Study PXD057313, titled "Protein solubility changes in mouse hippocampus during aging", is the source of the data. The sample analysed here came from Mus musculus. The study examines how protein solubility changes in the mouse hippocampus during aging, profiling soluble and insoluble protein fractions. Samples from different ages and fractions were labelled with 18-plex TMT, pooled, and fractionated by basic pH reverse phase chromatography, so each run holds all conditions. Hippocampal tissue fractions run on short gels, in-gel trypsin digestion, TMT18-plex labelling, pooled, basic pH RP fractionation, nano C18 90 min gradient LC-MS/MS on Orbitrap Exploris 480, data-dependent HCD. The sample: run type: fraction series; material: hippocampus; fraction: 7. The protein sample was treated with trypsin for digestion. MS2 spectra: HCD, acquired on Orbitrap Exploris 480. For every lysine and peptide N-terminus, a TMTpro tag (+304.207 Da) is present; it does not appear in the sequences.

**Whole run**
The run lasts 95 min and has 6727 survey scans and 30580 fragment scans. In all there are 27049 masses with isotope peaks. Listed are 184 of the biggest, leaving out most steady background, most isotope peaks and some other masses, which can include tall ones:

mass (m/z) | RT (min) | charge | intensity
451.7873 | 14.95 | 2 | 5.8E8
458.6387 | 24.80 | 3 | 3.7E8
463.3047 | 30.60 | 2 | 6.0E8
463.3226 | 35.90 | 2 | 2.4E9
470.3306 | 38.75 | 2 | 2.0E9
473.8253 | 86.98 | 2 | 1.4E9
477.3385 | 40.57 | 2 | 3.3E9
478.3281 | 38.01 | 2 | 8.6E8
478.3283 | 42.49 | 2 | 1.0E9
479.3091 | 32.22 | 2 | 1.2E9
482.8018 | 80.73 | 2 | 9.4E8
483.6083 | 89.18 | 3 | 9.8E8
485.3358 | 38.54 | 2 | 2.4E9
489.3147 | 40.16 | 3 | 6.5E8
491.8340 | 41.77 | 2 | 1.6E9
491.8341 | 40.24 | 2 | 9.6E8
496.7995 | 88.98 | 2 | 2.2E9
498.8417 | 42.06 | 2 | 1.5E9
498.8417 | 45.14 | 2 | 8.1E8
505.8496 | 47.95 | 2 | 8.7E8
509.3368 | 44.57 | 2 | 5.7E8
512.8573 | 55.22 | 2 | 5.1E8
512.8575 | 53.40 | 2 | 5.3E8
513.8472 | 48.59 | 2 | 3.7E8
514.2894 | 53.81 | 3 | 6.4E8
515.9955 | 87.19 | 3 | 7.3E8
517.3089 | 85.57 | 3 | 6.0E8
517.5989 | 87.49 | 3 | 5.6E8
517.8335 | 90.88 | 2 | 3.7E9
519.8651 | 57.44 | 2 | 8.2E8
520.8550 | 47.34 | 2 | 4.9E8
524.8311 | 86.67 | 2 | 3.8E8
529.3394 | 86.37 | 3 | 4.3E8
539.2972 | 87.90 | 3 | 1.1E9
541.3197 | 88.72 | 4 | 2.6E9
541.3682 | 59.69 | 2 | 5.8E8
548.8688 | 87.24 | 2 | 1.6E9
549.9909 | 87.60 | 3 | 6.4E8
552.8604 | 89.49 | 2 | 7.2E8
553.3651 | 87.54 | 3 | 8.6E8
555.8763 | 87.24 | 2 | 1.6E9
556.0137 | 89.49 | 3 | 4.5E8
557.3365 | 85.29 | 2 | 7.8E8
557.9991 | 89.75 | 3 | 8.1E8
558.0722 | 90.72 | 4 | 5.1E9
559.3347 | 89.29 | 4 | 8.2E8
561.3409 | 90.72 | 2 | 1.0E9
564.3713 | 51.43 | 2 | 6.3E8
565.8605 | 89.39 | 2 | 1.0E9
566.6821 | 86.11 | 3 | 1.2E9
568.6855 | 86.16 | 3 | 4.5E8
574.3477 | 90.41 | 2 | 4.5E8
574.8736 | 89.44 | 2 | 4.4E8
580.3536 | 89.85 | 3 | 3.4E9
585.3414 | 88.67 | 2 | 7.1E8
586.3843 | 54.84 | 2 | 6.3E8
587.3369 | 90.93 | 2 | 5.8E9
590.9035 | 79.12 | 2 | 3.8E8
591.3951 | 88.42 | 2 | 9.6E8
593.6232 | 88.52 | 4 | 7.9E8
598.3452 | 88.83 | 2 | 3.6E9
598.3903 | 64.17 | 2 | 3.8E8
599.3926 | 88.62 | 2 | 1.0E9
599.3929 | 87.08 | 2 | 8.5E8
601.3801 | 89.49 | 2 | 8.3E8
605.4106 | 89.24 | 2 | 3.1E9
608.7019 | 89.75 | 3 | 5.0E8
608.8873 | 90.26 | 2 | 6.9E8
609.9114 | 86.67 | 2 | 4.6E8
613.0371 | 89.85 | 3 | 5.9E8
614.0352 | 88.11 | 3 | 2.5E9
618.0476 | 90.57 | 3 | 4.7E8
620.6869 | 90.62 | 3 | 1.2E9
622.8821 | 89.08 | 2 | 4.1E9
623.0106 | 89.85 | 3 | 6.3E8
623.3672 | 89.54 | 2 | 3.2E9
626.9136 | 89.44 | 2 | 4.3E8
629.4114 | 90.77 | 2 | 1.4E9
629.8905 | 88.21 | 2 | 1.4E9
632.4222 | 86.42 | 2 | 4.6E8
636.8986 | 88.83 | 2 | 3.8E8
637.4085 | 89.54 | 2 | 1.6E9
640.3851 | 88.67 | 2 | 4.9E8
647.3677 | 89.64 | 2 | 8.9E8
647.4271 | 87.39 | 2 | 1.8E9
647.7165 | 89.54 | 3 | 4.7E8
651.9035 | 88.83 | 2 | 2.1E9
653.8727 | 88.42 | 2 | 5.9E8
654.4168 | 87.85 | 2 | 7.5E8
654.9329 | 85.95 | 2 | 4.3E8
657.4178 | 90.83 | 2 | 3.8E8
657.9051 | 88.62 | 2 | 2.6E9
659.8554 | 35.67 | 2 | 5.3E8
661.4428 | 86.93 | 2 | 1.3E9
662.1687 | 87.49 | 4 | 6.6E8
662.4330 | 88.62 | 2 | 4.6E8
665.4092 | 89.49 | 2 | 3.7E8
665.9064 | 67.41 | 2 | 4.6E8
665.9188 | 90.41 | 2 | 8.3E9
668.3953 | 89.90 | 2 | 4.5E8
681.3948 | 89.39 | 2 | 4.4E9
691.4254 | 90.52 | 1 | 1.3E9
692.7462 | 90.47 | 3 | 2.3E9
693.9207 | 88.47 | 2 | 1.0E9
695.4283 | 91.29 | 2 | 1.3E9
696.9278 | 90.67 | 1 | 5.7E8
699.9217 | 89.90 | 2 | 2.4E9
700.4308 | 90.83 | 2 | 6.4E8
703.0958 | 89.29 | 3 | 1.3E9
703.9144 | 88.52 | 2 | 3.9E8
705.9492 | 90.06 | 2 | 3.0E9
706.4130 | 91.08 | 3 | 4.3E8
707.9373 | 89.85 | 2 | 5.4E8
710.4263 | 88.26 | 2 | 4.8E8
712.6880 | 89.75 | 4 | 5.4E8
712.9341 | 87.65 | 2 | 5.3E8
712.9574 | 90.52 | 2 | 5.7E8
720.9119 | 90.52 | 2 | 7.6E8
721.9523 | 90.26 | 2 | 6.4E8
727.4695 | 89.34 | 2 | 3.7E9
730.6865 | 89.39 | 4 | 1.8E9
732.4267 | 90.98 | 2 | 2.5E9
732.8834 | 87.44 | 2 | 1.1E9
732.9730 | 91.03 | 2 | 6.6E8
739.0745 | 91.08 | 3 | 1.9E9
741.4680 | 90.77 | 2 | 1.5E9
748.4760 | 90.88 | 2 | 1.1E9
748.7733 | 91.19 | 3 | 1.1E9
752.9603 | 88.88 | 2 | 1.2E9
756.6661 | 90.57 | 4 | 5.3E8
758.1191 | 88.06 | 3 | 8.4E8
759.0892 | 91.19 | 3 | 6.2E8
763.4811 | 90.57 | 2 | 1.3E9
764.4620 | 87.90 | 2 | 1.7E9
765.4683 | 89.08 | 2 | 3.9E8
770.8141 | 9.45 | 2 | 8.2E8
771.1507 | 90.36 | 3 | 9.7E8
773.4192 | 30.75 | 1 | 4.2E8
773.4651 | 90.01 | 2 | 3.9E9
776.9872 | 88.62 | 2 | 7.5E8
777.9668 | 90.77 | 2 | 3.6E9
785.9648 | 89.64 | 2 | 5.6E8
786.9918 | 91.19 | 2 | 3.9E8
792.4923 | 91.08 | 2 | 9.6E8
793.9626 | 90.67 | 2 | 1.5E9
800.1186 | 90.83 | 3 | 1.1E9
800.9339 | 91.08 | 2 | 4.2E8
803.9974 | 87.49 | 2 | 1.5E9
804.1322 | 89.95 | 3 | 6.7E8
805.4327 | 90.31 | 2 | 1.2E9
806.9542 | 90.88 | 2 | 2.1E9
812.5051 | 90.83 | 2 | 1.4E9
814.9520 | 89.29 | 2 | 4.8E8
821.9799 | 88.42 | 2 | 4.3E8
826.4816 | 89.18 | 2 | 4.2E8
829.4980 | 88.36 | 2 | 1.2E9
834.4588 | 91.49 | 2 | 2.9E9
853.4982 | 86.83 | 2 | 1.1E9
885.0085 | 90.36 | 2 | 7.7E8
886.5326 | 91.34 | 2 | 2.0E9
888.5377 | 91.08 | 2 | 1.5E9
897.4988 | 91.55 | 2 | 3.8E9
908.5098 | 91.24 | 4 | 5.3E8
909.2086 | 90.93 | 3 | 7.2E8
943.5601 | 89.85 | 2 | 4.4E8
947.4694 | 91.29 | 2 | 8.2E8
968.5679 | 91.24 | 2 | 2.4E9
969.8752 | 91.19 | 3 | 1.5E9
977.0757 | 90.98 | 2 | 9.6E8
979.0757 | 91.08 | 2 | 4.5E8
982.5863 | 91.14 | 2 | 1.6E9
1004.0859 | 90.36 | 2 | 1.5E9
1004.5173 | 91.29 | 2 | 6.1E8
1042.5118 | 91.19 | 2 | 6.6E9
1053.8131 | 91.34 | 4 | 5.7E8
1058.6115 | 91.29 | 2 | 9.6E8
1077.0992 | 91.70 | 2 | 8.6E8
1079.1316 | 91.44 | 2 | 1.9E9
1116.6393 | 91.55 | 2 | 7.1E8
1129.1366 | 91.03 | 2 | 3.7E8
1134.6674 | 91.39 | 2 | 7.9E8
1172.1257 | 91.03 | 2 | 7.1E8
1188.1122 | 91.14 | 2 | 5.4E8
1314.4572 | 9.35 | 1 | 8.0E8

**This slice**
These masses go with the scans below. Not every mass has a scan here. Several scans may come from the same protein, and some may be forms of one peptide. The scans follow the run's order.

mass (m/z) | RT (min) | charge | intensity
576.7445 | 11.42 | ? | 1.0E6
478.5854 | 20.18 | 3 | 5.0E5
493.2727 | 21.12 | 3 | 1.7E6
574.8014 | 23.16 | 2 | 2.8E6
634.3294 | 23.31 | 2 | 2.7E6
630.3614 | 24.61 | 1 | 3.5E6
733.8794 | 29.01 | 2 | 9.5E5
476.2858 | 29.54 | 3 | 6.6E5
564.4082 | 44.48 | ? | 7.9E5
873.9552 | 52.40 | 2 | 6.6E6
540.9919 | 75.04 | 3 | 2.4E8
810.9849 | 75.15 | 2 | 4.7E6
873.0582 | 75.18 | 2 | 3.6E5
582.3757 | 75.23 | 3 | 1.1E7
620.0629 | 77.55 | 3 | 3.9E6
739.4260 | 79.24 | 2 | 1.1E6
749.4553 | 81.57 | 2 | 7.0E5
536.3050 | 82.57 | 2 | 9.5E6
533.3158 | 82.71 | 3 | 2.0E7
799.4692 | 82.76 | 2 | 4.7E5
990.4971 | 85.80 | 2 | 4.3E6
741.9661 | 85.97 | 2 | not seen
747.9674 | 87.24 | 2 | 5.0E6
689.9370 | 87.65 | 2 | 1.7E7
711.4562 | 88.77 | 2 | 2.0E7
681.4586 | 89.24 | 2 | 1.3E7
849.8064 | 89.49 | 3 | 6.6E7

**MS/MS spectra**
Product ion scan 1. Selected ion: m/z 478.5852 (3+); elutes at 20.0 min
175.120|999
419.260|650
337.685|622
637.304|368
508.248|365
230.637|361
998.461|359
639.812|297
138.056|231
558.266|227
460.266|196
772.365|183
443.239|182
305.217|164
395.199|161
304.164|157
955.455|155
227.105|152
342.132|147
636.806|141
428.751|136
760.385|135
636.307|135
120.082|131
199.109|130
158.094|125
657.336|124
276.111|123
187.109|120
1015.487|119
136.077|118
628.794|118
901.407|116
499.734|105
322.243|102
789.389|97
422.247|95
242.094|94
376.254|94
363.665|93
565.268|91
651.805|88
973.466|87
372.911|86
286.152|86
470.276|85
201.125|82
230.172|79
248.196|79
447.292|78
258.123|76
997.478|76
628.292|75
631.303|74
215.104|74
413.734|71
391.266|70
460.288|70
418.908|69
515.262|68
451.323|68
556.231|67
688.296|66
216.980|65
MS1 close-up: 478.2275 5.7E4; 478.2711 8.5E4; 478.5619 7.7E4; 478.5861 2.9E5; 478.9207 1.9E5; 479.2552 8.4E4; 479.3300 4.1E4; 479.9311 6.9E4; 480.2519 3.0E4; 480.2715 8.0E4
Possible peptides: {"NPEDVDRER": 0.99}
Identified fragments: 158.094 is y1-NH3 | 175.120 is y1 | 187.109 is internal DV-CO | 199.109 is internal PE-CO | 215.104 is internal DV | 227.105 is internal PE | 230.637 is y3++ | 286.152 is y2-H2O | 304.164 is y2 | 305.217 is whole tag | 337.685 is y5++ | 342.132 is internal PED | 391.266 is a1 | 395.199 is y6++ | 419.260 is b1 | 443.239 is y3-NH3 | 460.266 is y3 | 499.734 is y8-NH3++ | 508.248 is y8++ | 556.231 is internal PEDVD | 558.266 is y4-NH3 | 657.336 is y5-NH3 | 760.385 is b4 | 772.365 is y6-NH3 | 789.389 is y6 | 901.407 is y7-NH3 | 997.478 is y8-H2O | 998.461 is y8-NH3 | 1015.487 is y8

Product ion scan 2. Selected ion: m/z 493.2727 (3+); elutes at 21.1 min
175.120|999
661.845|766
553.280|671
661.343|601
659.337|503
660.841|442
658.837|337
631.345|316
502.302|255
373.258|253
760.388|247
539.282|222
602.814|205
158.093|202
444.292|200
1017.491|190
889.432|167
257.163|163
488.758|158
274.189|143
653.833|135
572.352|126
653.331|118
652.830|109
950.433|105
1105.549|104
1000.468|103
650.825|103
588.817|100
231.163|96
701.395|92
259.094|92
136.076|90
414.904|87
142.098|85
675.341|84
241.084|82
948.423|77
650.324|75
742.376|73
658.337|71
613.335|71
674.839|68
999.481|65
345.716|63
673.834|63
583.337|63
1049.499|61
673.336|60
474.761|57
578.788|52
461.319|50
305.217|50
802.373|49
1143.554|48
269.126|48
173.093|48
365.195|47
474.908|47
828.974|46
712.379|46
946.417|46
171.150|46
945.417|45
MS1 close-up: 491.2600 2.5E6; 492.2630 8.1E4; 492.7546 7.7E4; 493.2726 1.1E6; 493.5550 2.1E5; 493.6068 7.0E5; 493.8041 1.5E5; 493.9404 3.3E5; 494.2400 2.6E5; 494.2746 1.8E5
Possible peptides: {"RQEEEEVVR": 0.99}
Identified fragments: 158.093 is y1-NH3 | 175.120 is y1 | 231.163 is b1++ | 241.084 is internal EE-H2O | 257.163 is y2-NH3 | 259.094 is internal EE | 274.189 is y2 | 305.217 is whole tag | 373.258 is y3 | 461.319 is b1 | 488.758 is b5++ | 502.302 is y4 | 553.280 is b6++ | 572.352 is b2-NH3 | 602.814 is b7++ | 613.335 is y5-H2O | 631.345 is y5 | 701.395 is b3-NH3 | 742.376 is y6-H2O | 760.388 is y6 | 889.432 is y7 | 999.481 is y8-H2O | 1000.468 is y8-NH3 | 1017.491 is y8 | 1105.549 is b6

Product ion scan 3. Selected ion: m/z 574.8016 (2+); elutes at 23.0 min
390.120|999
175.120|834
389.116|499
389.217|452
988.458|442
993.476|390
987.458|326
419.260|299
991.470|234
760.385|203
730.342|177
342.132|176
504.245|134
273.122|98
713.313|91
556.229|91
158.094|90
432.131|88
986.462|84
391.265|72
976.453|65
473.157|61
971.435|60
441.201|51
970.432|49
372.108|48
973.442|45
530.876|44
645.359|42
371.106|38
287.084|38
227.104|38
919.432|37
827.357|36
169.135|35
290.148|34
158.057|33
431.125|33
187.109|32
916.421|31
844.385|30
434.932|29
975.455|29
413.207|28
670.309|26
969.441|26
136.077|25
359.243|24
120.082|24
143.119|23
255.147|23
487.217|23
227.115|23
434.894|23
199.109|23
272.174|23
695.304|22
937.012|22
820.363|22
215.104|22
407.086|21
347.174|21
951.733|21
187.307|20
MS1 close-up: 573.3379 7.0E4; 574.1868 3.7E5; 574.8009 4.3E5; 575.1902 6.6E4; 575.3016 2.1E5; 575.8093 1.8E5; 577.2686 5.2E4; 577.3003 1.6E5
Against scan 1, the neutral mass is about 285.15 Da lighter. Recurring here: scan 1's b1, b4 and y1. Shifted by that mass: that scan's y6 to 504.245 (y4 here), y8 to 730.342 (y6 here).
Possible peptides: {"NPEDVDR": 0.95}
Identified fragments: 158.094 is y1-NH3 | 175.120 is y1 | 273.122 is y2-NH3 | 290.148 is y2 | 342.132 is internal PED | 389.217 is y3 | 391.265 is a1 | 419.260 is b1 | 441.201 is internal PEDV | 487.217 is y4-NH3 | 504.245 is y4 | 556.229 is internal PEDVD | 645.359 is b3 | 713.313 is y6-NH3 | 730.342 is y6 | 760.385 is b4

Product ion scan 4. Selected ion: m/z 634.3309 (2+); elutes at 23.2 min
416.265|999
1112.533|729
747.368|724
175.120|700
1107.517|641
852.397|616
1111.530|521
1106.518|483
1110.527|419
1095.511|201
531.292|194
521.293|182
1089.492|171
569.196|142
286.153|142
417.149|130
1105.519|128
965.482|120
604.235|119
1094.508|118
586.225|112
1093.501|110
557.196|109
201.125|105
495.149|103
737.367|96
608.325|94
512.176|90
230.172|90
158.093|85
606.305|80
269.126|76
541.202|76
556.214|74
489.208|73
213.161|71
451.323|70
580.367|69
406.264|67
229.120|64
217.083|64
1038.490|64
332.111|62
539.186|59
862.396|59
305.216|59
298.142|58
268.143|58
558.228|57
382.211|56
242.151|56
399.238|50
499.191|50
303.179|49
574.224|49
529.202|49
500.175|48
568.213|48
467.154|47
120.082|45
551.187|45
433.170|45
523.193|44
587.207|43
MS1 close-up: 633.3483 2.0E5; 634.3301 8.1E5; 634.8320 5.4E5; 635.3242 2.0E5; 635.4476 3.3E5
Possible peptides: {"TDSEDLQR": 0.99}
Identified fragments: 158.093 is y1-NH3 | 175.120 is y1 | 286.153 is y2-NH3 | 303.179 is y2 | 305.216 is whole tag | 332.111 is internal DSE | 399.238 is y3-NH3 | 406.264 is b1 | 416.265 is y3 | 521.293 is b2 | 531.292 is y4 | 608.325 is b3 | 737.367 is b4 | 747.368 is y6 | 852.397 is b5 | 862.396 is y7 | 965.482 is b6

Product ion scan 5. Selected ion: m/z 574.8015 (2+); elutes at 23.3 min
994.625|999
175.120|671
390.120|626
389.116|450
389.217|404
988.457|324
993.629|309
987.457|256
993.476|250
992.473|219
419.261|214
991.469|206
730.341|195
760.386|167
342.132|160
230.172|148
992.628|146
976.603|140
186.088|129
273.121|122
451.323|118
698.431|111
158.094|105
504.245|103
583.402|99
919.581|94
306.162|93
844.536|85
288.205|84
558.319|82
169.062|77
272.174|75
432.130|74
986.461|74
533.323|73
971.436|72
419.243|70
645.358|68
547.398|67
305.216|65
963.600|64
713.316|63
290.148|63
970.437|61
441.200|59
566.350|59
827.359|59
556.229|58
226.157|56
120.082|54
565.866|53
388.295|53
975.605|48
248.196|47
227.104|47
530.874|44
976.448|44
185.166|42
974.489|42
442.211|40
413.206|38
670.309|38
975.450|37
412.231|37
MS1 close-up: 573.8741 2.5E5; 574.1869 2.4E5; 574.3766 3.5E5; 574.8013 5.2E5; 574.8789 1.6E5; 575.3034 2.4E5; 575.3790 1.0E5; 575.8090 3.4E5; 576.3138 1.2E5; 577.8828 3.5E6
Same precursor as scan 3 and at about the same time. Recurring here: that scan's b1, b3, b4, y1, y2, y3, y4 and y6.
Possible peptides: {"NPEDVDR": 0.98}
Identified fragments: 158.094 is y1-NH3 | 175.120 is y1 | 273.121 is y2-NH3 | 290.148 is y2 | 305.216 is whole tag | 342.132 is internal PED | 389.217 is y3 | 419.261 is b1 | 441.200 is internal PEDV | 504.245 is y4 | 556.229 is internal PEDVD | 645.358 is b3 | 713.316 is y6-NH3 | 730.341 is y6 | 760.386 is b4 | 974.489 is b6

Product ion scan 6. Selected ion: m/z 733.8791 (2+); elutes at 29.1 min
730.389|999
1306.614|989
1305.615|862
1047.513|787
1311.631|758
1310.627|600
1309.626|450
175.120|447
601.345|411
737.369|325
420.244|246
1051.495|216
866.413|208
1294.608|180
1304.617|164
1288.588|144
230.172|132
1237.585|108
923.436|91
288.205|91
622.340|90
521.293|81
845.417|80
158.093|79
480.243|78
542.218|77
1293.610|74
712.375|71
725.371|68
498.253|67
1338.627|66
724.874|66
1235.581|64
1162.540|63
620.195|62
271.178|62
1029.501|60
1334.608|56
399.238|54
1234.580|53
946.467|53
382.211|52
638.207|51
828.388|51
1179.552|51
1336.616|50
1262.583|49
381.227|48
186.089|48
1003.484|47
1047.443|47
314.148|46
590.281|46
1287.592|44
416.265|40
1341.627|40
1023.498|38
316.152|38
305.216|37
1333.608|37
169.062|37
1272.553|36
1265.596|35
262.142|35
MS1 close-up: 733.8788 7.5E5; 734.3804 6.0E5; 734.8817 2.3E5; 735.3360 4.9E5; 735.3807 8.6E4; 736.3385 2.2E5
Possible peptides: {"DTTDEGQQLR": 0.99}
Identified fragments: 158.093 is y1-NH3 | 175.120 is y1 | 186.089 is internal GQ | 271.178 is y2-NH3 | 288.205 is y2 | 305.216 is whole tag | 314.148 is internal GQQ | 399.238 is y3-NH3 | 416.265 is y3 | 420.244 is b1 | 521.293 is b2 | 601.345 is y5 | 622.340 is b3 | 712.375 is y6-H2O | 724.874 is p-H2O++ | 725.371 is p-NH3++ | 730.389 is y6 | 737.369 is b4 | 828.388 is y7-NH3 | 845.417 is y7 | 866.413 is b5 | 923.436 is b6 | 946.467 is y8 | 1023.498 is a7 | 1029.501 is y9-H2O | 1047.513 is y9 | 1051.495 is b7 | 1179.552 is b8

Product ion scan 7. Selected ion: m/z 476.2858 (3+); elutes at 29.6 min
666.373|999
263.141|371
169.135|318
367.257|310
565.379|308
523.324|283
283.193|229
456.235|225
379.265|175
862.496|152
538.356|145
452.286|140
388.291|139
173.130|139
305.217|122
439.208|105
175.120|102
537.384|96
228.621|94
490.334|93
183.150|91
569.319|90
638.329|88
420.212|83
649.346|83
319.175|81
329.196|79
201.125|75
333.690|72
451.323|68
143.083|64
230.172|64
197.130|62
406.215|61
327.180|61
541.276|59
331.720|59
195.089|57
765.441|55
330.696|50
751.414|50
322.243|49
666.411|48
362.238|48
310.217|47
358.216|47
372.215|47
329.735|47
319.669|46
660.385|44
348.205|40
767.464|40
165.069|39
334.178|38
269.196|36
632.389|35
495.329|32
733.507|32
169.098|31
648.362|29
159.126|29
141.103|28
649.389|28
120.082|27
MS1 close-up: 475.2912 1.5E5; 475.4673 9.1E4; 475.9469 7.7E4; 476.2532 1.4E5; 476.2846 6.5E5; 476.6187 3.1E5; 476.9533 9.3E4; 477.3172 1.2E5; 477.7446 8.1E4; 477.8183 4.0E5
Possible peptides: {"FAHTQSK": 0.90}
Identified fragments: 120.082 is F immonium | 305.217 is whole tag | 330.696 is b3++ | 372.215 is b4-H2O++ | 451.323 is y1 | 452.286 is b1 | 495.329 is a2 | 523.324 is b2 | 538.356 is y2 | 632.389 is a3 | 649.389 is y3-NH3 | 660.385 is b3 | 666.411 is y3 | 767.464 is y4

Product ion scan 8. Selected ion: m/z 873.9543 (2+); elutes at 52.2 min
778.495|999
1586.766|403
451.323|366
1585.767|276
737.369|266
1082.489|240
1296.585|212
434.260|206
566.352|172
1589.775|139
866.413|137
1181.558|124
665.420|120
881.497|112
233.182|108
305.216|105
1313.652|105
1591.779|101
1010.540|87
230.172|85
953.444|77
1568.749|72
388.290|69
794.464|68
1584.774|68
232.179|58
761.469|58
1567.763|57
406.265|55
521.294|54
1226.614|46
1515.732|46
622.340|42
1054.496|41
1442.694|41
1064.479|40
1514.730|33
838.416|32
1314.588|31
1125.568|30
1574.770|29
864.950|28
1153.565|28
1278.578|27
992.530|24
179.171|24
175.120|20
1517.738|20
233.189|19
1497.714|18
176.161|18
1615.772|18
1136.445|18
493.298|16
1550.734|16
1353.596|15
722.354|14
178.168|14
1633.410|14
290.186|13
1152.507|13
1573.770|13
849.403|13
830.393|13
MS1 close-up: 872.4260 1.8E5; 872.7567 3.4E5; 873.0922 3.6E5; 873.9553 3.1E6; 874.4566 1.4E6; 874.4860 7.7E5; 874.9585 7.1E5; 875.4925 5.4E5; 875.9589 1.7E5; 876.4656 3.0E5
Possible peptides: {"ESTDESEVDK": 0.99}
Identified fragments: 305.216 is whole tag | 406.265 is a1 | 434.260 is b1 | 451.323 is y1 | 493.298 is a2 | 521.294 is b2 | 566.352 is y2 | 622.340 is b3 | 665.420 is y3 | 737.369 is b4 | 794.464 is y4 | 838.416 is a5 | 864.950 is p-H2O++ | 866.413 is b5 | 881.497 is y5 | 953.444 is b6 | 992.530 is y6-H2O | 1010.540 is y6 | 1054.496 is a7 | 1064.479 is b7-H2O | 1082.489 is b7 | 1125.568 is y7 | 1153.565 is a8 | 1181.558 is b8 | 1226.614 is y8 | 1278.578 is b9-H2O | 1296.585 is b9 | 1313.652 is y9

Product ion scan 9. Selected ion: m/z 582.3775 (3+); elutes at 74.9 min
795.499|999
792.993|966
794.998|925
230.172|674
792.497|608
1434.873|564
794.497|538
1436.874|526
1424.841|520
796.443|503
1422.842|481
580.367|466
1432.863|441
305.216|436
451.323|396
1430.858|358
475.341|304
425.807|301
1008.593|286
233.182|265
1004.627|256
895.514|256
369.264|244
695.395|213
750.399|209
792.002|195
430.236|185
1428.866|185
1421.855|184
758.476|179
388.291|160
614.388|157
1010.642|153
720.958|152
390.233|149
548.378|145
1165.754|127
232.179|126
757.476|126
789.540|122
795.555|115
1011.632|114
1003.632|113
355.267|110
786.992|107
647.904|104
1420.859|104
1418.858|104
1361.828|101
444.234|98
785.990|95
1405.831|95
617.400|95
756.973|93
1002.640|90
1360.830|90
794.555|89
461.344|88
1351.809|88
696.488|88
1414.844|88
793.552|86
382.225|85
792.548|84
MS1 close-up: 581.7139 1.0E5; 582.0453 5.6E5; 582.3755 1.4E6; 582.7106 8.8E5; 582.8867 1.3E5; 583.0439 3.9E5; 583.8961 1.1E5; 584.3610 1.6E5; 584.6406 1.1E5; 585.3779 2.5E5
Possible peptides: {"KLVTDEK": 0.99}
Identified fragments: 305.216 is whole tag | 369.264 is b1++ | 425.807 is b2++ | 451.323 is y1 | 475.341 is b3++ | 580.367 is y2 | 647.904 is b6++ | 695.395 is y3 | 796.443 is y4 | 895.514 is y5 | 1008.593 is y6 | 1165.754 is b5

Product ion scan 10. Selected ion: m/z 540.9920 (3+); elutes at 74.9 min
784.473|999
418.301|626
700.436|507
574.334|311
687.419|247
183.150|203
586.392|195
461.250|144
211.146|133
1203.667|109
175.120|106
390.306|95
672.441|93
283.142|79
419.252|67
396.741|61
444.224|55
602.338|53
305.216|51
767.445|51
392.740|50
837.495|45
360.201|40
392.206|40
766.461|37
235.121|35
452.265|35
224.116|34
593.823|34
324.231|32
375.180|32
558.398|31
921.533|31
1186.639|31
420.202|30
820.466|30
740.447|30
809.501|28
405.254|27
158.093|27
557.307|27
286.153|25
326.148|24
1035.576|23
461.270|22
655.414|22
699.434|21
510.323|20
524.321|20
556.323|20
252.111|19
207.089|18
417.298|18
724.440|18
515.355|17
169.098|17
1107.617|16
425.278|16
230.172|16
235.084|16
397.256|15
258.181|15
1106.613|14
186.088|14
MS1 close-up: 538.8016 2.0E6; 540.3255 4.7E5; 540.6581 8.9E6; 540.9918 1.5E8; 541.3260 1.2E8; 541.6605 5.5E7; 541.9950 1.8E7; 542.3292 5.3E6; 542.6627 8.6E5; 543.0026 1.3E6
Possible peptides: {"LPANHPLLTGQR": 0.99}
Identified fragments: 158.093 is y1-NH3 | 169.098 is internal PA | 175.120 is y1 | 183.150 is internal PL-CO | 186.088 is internal AN | 211.146 is internal PL | 224.116 is internal NH-CO | 235.121 is internal HP | 252.111 is internal NH | 283.142 is internal PAN | 286.153 is y2-NH3 | 305.216 is whole tag | 324.231 is internal PLL | 360.201 is y3 | 390.306 is a1 | 392.740 is y7++ | 418.301 is b1 | 419.252 is b5++ | 420.202 is internal PANH | 425.278 is internal PLLT | 444.224 is y4-NH3 | 452.265 is y8-H2O++ | 461.250 is y4 | 461.270 is y8++ | 515.355 is b2 | 524.321 is b7++ | 556.323 is y5-H2O | 557.307 is y5-NH3 | 558.398 is a3 | 574.334 is y5 | 586.392 is b3 | 593.823 is y11-NH3++ | 602.338 is y11++ | 672.441 is a4 | 687.419 is y6 | 700.436 is b4 | 766.461 is y7-H2O | 767.445 is y7-NH3 | 784.473 is y7 | 809.501 is a5 | 820.466 is b5-NH3 | 837.495 is b5 | 921.533 is y8 | 1035.576 is y9 | 1106.613 is y10 | 1107.617 is y10 M+1 | 1186.639 is y11-NH3 | 1203.667 is y11

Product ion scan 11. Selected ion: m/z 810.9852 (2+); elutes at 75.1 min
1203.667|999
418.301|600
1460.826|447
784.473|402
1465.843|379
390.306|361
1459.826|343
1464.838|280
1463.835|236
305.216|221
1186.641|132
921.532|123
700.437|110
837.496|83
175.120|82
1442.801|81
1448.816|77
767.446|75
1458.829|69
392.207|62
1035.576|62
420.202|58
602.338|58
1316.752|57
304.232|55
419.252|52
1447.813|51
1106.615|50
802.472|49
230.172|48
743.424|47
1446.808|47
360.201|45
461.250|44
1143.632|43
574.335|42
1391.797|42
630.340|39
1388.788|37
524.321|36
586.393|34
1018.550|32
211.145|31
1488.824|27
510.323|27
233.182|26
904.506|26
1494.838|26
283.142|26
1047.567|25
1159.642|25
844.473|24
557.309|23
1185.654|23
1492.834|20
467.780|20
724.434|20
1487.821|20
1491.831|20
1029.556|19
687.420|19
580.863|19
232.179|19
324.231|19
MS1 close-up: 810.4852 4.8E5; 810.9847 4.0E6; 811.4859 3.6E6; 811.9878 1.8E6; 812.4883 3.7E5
Same neutral mass as scan 10, at another charge and at about the same time. Recurring here: that scan's y5, y6, y7, y8, y9, y10, y11 and y11++.
Possible peptides: {"LPANHPLLTGQR": 0.99}
Identified fragments: 175.120 is y1 | 211.145 is internal PL | 283.142 is internal PAN | 305.216 is whole tag | 324.231 is internal PLL | 360.201 is y3 | 390.306 is a1 | 418.301 is b1 | 420.202 is internal PANH | 461.250 is y4 | 467.780 is b6++ | 524.321 is b7++ | 557.309 is y5-NH3 | 574.335 is y5 | 580.863 is b8++ | 586.393 is b3 | 602.338 is y11++ | 630.340 is internal PANHPL | 687.420 is y6 | 700.437 is b4 | 767.446 is y7-NH3 | 784.473 is y7 | 802.472 is p-NH3++ | 837.496 is b5 | 904.506 is y8-NH3 | 921.532 is y8 | 1018.550 is y9-NH3 | 1035.576 is y9 | 1106.615 is y10 | 1185.654 is y11-H2O | 1186.641 is y11-NH3 | 1203.667 is y11

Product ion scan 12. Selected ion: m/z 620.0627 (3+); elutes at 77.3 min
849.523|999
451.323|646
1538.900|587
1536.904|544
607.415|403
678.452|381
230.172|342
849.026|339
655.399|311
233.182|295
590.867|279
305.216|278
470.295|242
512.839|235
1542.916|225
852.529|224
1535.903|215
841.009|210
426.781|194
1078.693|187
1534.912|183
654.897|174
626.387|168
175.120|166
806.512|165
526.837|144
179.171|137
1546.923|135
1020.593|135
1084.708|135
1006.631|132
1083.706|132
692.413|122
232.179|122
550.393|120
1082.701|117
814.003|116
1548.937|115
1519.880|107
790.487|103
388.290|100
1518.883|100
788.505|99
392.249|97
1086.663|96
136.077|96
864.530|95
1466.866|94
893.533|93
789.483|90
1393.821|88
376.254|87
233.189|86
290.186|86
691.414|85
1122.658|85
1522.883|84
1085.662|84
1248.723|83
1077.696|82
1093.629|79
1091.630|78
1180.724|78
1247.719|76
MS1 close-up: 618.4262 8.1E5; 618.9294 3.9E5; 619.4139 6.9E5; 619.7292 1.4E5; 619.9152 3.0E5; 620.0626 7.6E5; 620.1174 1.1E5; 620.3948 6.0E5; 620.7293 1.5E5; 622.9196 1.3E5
Possible peptides: {"KDSIQAGVK": 0.99}
Identified fragments: 305.216 is whole tag | 426.781 is b2++ | 451.323 is y1 | 470.295 is b3++ | 526.837 is b4++ | 550.393 is y2 | 590.867 is b5++ | 607.415 is y3 | 626.387 is b6++ | 654.897 is b7++ | 678.452 is y4 | 789.483 is y5-NH3 | 806.512 is y5 | 1006.631 is y7 | 1180.724 is b5

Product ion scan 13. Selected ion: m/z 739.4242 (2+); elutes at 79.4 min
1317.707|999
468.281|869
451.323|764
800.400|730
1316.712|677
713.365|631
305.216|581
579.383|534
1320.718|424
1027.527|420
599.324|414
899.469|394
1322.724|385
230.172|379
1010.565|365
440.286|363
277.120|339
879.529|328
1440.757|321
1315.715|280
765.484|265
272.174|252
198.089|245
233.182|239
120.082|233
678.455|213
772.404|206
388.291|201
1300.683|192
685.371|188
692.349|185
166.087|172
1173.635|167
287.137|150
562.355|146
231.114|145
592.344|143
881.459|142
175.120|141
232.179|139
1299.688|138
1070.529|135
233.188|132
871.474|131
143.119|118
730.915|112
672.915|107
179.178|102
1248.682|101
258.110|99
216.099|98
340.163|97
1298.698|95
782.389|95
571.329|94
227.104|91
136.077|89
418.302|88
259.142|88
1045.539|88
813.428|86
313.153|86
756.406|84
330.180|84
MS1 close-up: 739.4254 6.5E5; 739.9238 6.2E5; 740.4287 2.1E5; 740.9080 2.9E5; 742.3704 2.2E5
Possible peptides: {"YMNSVQK": 0.99}
Identified fragments: 136.077 is Y immonium | 305.216 is whole tag | 440.286 is a1 | 451.323 is y1 | 468.281 is b1 | 562.355 is y2-NH3 | 571.329 is a2 | 579.383 is y2 | 599.324 is b2 | 678.455 is y3 | 685.371 is a3 | 713.365 is b3 | 730.915 is p-NH3++ | 765.484 is y4 | 772.404 is a4 | 782.389 is b4-H2O | 800.400 is b4 | 871.474 is a5 | 879.529 is y5 | 881.459 is b5-H2O | 899.469 is b5 | 1010.565 is y6 | 1027.527 is b6

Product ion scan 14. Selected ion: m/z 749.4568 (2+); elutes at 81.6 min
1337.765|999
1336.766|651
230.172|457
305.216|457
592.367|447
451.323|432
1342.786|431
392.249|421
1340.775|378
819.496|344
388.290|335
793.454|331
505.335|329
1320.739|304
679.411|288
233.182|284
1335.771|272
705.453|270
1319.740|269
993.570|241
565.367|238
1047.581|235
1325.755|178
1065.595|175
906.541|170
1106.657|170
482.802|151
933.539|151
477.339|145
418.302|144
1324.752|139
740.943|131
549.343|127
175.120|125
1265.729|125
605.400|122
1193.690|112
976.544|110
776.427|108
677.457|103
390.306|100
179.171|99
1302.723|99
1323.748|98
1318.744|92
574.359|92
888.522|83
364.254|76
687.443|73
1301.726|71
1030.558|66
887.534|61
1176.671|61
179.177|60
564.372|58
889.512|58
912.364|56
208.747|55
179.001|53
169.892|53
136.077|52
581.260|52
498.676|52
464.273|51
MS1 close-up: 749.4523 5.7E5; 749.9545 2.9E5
Possible peptides: {"SLSLNNNK": 0.99}
Identified fragments: 305.216 is whole tag | 364.254 is a1 | 392.249 is b1 | 451.323 is y1 | 477.339 is a2 | 505.335 is b2 | 564.372 is a3 | 565.367 is y2 | 574.359 is b3-H2O | 592.367 is b3 | 677.457 is a4 | 679.411 is y3 | 687.443 is b4-H2O | 705.453 is b4 | 740.943 is p-NH3++ | 776.427 is y4-NH3 | 793.454 is y4 | 819.496 is b5 | 889.512 is y5-NH3 | 906.541 is y5 | 933.539 is b6 | 976.544 is y6-NH3 | 993.570 is y6 | 1030.558 is b7-NH3 | 1047.581 is b7 | 1106.657 is y7

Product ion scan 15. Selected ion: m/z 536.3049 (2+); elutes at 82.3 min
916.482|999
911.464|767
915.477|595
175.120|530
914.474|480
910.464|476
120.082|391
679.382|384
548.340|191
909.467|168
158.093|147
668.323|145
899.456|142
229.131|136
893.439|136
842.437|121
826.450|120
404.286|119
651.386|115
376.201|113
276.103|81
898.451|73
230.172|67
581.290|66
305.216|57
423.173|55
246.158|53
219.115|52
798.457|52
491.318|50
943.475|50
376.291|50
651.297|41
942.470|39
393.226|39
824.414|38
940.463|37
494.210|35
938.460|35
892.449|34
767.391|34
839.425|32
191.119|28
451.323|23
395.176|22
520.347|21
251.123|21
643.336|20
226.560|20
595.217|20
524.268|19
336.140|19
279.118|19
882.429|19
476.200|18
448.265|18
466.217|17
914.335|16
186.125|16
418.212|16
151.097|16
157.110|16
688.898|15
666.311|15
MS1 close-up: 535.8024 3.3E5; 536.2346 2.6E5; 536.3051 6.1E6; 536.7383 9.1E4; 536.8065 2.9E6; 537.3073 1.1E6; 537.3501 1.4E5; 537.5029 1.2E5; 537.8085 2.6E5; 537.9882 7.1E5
Possible peptides: {"VSGMFAR": 0.99}
Identified fragments: 120.082 is F immonium | 157.110 is y1-H2O | 158.093 is y1-NH3 | 175.120 is y1 | 229.131 is y2-NH3 | 246.158 is y2 | 276.103 is internal SGM | 305.216 is whole tag | 336.140 is internal GMF | 376.201 is y3-NH3 | 376.291 is a1 | 393.226 is y3 | 404.286 is b1 | 423.173 is internal SGMF | 491.318 is b2 | 520.347 is a3 | 524.268 is y4 | 548.340 is b3 | 581.290 is y5 | 651.297 is y6-NH3 | 651.386 is a4 | 668.323 is y6 | 679.382 is b4 | 798.457 is a5 | 826.450 is b5

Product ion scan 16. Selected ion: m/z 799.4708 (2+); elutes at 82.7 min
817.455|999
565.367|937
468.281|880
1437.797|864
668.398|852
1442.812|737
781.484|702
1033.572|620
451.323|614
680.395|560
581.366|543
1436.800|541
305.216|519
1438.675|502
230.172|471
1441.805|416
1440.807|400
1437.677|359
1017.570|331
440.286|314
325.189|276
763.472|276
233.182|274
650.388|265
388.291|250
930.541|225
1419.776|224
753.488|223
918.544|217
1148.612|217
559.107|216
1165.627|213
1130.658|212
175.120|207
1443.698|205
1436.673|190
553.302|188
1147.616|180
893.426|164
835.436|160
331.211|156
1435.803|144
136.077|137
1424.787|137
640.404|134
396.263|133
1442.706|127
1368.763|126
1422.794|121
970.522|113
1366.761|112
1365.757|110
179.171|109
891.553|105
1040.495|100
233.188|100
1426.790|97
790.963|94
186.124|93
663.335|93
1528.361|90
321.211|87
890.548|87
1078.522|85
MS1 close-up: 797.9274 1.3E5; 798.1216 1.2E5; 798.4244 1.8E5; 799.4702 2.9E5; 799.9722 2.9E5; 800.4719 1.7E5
Possible peptides: {"YLSLHDNK": 0.99}
Identified fragments: 136.077 is Y immonium | 305.216 is whole tag | 440.286 is a1 | 451.323 is y1 | 468.281 is b1 | 565.367 is y2 | 581.366 is b2 | 640.404 is a3 | 650.388 is b3-H2O | 668.398 is b3 | 680.395 is y3 | 753.488 is a4 | 763.472 is b4-H2O | 781.484 is b4 | 790.963 is p-NH3++ | 817.455 is y4 | 890.548 is a5 | 918.544 is b5 | 930.541 is y5 | 1017.570 is y6 | 1033.572 is b6 | 1130.658 is y7 | 1147.616 is b7 | 1148.612 is b7 M+1

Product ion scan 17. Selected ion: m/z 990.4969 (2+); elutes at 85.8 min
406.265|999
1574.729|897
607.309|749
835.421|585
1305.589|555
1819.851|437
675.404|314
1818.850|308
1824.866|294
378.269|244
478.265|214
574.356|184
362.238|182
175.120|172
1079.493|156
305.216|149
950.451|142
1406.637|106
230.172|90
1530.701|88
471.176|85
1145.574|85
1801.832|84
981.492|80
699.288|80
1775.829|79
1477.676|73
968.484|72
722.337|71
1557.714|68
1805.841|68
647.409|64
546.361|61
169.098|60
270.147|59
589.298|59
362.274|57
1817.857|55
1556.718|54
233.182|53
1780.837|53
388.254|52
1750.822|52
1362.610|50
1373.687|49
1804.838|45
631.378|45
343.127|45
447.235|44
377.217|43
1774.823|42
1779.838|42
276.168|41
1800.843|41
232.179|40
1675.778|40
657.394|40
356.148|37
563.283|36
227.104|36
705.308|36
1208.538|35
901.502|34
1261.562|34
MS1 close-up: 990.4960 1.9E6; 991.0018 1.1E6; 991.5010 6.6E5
Possible peptides: {"TPATPEEDLDETTTR": 0.99}
Identified fragments: 169.098 is internal PA | 175.120 is y1 | 227.104 is internal PE | 270.147 is internal PAT | 276.168 is y2 | 305.216 is whole tag | 356.148 is internal PEE | 377.217 is y3 | 378.269 is a1 | 406.265 is b1 | 471.176 is internal PEED | 478.265 is y4 | 546.361 is a3 | 574.356 is b3 | 589.298 is y5-H2O | 607.309 is y5 | 647.409 is a4 | 657.394 is b4-H2O | 675.404 is b4 | 699.288 is internal PEEDLD | 705.308 is y6-NH3 | 722.337 is y6 | 835.421 is y7 | 901.502 is b6 | 950.451 is y8 | 981.492 is p-H2O++ | 1079.493 is y9 | 1145.574 is b8 | 1208.538 is y10 | 1305.589 is y11 | 1373.687 is b10 | 1406.637 is y12 | 1477.676 is y13 | 1556.718 is y14-H2O | 1557.714 is y14-NH3 | 1574.729 is y14

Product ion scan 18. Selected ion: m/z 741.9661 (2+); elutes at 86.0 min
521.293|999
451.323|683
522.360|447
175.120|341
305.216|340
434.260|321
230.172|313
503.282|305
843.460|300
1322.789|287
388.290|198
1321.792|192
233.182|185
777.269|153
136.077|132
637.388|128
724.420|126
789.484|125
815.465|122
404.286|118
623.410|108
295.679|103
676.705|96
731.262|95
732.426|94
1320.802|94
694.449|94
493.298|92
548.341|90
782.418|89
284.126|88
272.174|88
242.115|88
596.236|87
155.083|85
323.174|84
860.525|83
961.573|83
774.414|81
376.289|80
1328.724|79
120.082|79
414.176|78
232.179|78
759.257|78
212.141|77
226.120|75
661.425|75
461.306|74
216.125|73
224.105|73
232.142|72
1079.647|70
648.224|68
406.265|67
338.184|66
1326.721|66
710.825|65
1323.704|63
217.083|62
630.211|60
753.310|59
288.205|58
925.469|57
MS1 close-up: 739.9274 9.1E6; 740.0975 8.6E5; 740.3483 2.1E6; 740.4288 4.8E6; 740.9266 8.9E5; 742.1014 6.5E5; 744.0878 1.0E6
Possible peptides: {"VGSLQATAK": 0.99}
Identified fragments: 305.216 is whole tag | 376.289 is a1 | 404.286 is b1 | 451.323 is y1 | 461.306 is b2 | 522.360 is y2 | 548.341 is b3 | 623.410 is y3 | 661.425 is b4 | 694.449 is y4 | 789.484 is b5 | 860.525 is b6 | 961.573 is b7 | 1079.647 is y8

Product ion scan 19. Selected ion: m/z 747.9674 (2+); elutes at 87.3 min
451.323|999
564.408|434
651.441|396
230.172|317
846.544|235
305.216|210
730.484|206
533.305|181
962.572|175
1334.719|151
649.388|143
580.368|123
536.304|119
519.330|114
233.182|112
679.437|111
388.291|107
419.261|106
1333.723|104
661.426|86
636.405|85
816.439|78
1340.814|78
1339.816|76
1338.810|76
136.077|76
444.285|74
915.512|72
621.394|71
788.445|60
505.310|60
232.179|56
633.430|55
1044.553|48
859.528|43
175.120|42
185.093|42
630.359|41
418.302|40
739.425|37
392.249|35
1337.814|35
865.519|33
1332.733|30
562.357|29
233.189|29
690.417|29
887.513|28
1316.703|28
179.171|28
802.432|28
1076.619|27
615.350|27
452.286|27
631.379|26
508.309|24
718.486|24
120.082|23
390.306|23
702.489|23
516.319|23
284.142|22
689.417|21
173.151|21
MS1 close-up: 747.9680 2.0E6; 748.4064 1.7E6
Possible peptides: {"SGSLPLGQK": 0.98}
Identified fragments: 305.216 is whole tag | 392.249 is b1 | 451.323 is y1 | 508.309 is a3 | 536.304 is b3 | 562.357 is y2-NH3 | 621.394 is a4 | 631.379 is b4-H2O | 636.405 is y3 | 649.388 is b4 | 846.544 is y5 | 859.528 is b6

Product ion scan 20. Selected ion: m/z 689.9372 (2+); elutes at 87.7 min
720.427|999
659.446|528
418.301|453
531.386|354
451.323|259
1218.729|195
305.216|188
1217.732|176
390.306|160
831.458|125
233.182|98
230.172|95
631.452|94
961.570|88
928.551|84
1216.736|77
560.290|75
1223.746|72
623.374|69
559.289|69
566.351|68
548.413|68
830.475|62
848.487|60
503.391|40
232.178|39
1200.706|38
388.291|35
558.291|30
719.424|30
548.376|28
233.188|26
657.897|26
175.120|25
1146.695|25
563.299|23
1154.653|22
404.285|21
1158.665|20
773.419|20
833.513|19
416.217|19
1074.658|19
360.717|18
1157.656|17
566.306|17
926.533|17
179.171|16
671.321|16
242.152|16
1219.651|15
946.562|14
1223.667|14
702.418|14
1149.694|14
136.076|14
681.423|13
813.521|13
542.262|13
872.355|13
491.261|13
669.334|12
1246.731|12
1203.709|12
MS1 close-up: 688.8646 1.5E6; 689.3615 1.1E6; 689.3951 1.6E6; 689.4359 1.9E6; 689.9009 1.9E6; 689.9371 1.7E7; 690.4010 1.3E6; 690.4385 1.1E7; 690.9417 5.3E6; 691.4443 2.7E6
Possible peptides: {"LLQPGDK": 0.98}
Identified fragments: 242.152 is internal LQ | 305.216 is whole tag | 360.717 is y4++ | 390.306 is a1 | 418.301 is b1 | 451.323 is y1 | 503.391 is a2 | 531.386 is b2 | 566.351 is y2 | 623.374 is y3 | 631.452 is a3 | 659.446 is b3 | 681.423 is p-NH3++ | 702.418 is y4-H2O | 720.427 is y4 | 813.521 is b5 | 830.475 is y5-H2O | 831.458 is y5-NH3 | 848.487 is y5 | 928.551 is b6 | 961.570 is y6

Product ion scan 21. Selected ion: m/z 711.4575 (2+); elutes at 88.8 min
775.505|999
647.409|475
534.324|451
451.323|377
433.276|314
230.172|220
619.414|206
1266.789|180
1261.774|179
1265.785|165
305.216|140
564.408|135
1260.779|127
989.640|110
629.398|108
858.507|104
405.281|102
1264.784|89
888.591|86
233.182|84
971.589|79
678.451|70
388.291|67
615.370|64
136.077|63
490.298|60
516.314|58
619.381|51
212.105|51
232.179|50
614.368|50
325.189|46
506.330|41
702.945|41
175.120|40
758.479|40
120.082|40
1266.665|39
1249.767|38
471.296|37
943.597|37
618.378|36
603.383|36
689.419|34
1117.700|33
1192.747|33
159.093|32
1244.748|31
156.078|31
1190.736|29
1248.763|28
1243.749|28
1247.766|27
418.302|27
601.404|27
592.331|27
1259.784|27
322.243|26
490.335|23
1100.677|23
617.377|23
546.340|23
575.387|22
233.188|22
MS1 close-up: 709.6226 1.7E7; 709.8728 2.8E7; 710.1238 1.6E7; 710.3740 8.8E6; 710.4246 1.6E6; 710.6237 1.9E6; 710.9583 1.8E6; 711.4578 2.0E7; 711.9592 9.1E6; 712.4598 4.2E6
Possible peptides: {"QTLPNLK": 0.99}
Identified fragments: 212.105 is internal PN | 305.216 is whole tag | 325.189 is internal LPN | 405.281 is a1 | 433.276 is b1 | 451.323 is y1 | 506.330 is a2 | 516.314 is b2-H2O | 534.324 is b2 | 564.408 is y2 | 619.414 is a3 | 629.398 is b3-H2O | 647.409 is b3 | 678.451 is y3 | 702.945 is p-NH3++ | 758.479 is y4-NH3 | 775.505 is y4 | 858.507 is b5 | 888.591 is y5 | 943.597 is a6 | 971.589 is b6 | 989.640 is y6

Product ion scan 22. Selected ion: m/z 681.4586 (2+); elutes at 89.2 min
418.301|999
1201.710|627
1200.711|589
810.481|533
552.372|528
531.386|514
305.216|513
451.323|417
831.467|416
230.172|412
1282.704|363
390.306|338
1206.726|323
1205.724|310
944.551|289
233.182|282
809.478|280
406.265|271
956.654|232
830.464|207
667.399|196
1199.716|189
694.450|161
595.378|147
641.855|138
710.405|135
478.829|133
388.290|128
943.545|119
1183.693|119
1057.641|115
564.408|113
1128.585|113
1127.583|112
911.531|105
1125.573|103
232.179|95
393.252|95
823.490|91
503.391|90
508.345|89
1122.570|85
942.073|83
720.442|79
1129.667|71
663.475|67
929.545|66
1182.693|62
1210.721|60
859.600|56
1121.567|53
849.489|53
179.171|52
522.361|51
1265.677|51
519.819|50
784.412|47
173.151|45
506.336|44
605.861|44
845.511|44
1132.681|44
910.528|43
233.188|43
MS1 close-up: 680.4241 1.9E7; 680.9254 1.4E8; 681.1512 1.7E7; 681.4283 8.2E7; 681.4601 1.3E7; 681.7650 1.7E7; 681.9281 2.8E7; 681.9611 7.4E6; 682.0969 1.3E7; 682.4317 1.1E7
Possible peptides: {"TPPVVIK": 0.90}
Identified fragments: 305.216 is whole tag | 406.265 is b1 | 451.323 is y1 | 478.829 is y6++ | 564.408 is y2 | 663.475 is y3 | 859.600 is y5 | 956.654 is y6

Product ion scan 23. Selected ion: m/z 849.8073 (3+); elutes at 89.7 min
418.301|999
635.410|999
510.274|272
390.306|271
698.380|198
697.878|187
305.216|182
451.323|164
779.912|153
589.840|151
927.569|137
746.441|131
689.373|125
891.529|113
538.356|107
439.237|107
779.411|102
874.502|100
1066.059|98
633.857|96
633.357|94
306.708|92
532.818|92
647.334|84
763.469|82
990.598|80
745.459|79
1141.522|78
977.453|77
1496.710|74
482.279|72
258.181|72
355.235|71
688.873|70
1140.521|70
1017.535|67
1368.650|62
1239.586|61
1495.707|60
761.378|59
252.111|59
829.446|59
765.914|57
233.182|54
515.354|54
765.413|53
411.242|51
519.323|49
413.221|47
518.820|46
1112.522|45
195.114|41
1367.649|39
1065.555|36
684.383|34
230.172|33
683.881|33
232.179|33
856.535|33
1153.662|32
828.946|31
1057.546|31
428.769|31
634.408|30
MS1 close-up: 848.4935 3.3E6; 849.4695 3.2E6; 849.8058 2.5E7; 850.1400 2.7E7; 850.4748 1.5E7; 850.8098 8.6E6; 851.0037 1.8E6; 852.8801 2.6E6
Possible peptides: {"IPPPFAHNSEYVQQPSK": 0.99}
Identified fragments: 195.114 is internal PP | 252.111 is internal HN | 305.216 is whole tag | 390.306 is a1 | 413.221 is internal PPFA | 418.301 is b1 | 439.237 is internal PPPF | 451.323 is y1 | 510.274 is internal PPPFA | 515.354 is b2 | 532.818 is b7++ | 538.356 is y2 | 589.840 is b8++ | 633.357 is b9++ | 633.857 is b9++ M+1 | 635.410 is y3 | 647.334 is internal PPPFAH | 688.873 is b10-H2O++ | 697.878 is b10++ | 698.380 is b10++ M+1 | 745.459 is y4-H2O | 746.441 is y4-NH3 | 763.469 is y4 | 779.411 is b11++ | 779.912 is b11++ M+1 | 828.946 is b12++ | 829.446 is b12++ M+1 | 856.535 is b5 | 874.502 is y5-NH3 | 891.529 is y5 | 927.569 is b6 | 990.598 is y6 | 1065.555 is y16++ | 1153.662 is y7

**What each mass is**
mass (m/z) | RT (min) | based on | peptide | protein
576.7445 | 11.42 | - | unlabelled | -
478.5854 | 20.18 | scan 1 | NPEDVDRER | Csnk1e
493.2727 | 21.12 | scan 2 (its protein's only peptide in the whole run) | RQEEEEVVR | Ythdf1 (rests on one peptide)
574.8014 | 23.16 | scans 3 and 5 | NPEDVDR | Csnk1e
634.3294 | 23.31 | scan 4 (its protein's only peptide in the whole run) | TDSEDLQR | Prepl (rests on one peptide)
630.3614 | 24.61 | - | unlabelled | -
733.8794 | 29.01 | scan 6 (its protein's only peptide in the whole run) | DTTDEGQQLR | Eif2b5 (rests on one peptide)
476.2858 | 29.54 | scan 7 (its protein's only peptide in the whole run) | FAHTQSK | C8b (rests on one peptide)
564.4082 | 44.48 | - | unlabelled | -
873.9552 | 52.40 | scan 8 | ESTDESEVDK | Lrrc7
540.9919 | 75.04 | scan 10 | LPANHPLLTGQR | Atp6v1a
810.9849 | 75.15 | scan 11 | LPANHPLLTGQR | Atp6v1a
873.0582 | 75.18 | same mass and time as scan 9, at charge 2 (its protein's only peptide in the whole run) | KLVTDEK | Acp1 (rests on one peptide)
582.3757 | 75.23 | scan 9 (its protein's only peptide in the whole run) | KLVTDEK | Acp1 (rests on one peptide)
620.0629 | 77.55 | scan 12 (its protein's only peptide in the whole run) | KDSIQAGVK | Gprasp1 (rests on one peptide)
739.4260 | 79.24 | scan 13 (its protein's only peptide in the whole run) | YMNSVQK | Erbin (rests on one peptide)
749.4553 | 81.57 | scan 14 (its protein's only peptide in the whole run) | SLSLNNNK | Lrrc57 (rests on one peptide)
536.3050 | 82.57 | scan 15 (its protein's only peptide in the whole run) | VSGMFAR | Slc32a1 (rests on one peptide)
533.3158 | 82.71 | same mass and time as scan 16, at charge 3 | YLSLHDNK | Wdr82
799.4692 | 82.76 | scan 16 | YLSLHDNK | Wdr82
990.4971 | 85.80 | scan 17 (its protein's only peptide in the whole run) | TPATPEEDLDETTTR | Jakmip1 (rests on one peptide)
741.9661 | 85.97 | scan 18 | VGSLQATAK | Lrrc7
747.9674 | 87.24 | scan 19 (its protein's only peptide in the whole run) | SGSLPLGQK | Ankle2 (rests on one peptide)
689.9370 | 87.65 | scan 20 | LLQPGDK | Lrrc7 (or a close relative)
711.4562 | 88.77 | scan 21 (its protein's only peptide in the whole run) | QTLPNLK | Uvrag (rests on one peptide)
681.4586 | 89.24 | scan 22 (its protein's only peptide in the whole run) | TPPVVIK | Syap1 (rests on one peptide)
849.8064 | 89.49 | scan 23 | IPPPFAHNSEYVQQPSK | Lrrc7

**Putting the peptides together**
- Scans 1, 3 and 5: 2 peptides of Casein kinase I isoform epsilon (Csnk1e, Q9JMK2). These scans cover residues 300-308 of its 416 residues.
- Scans 8, 18, 20 and 23: 4 peptides of Leucine-rich repeat-containing protein 7 (Lrrc7, Q80TE7). These scans cover residues 665-674, 706-714, 1048-1064 and 1446-1452 of its 1490 residues. 1 of the peptides could also come from a close relative.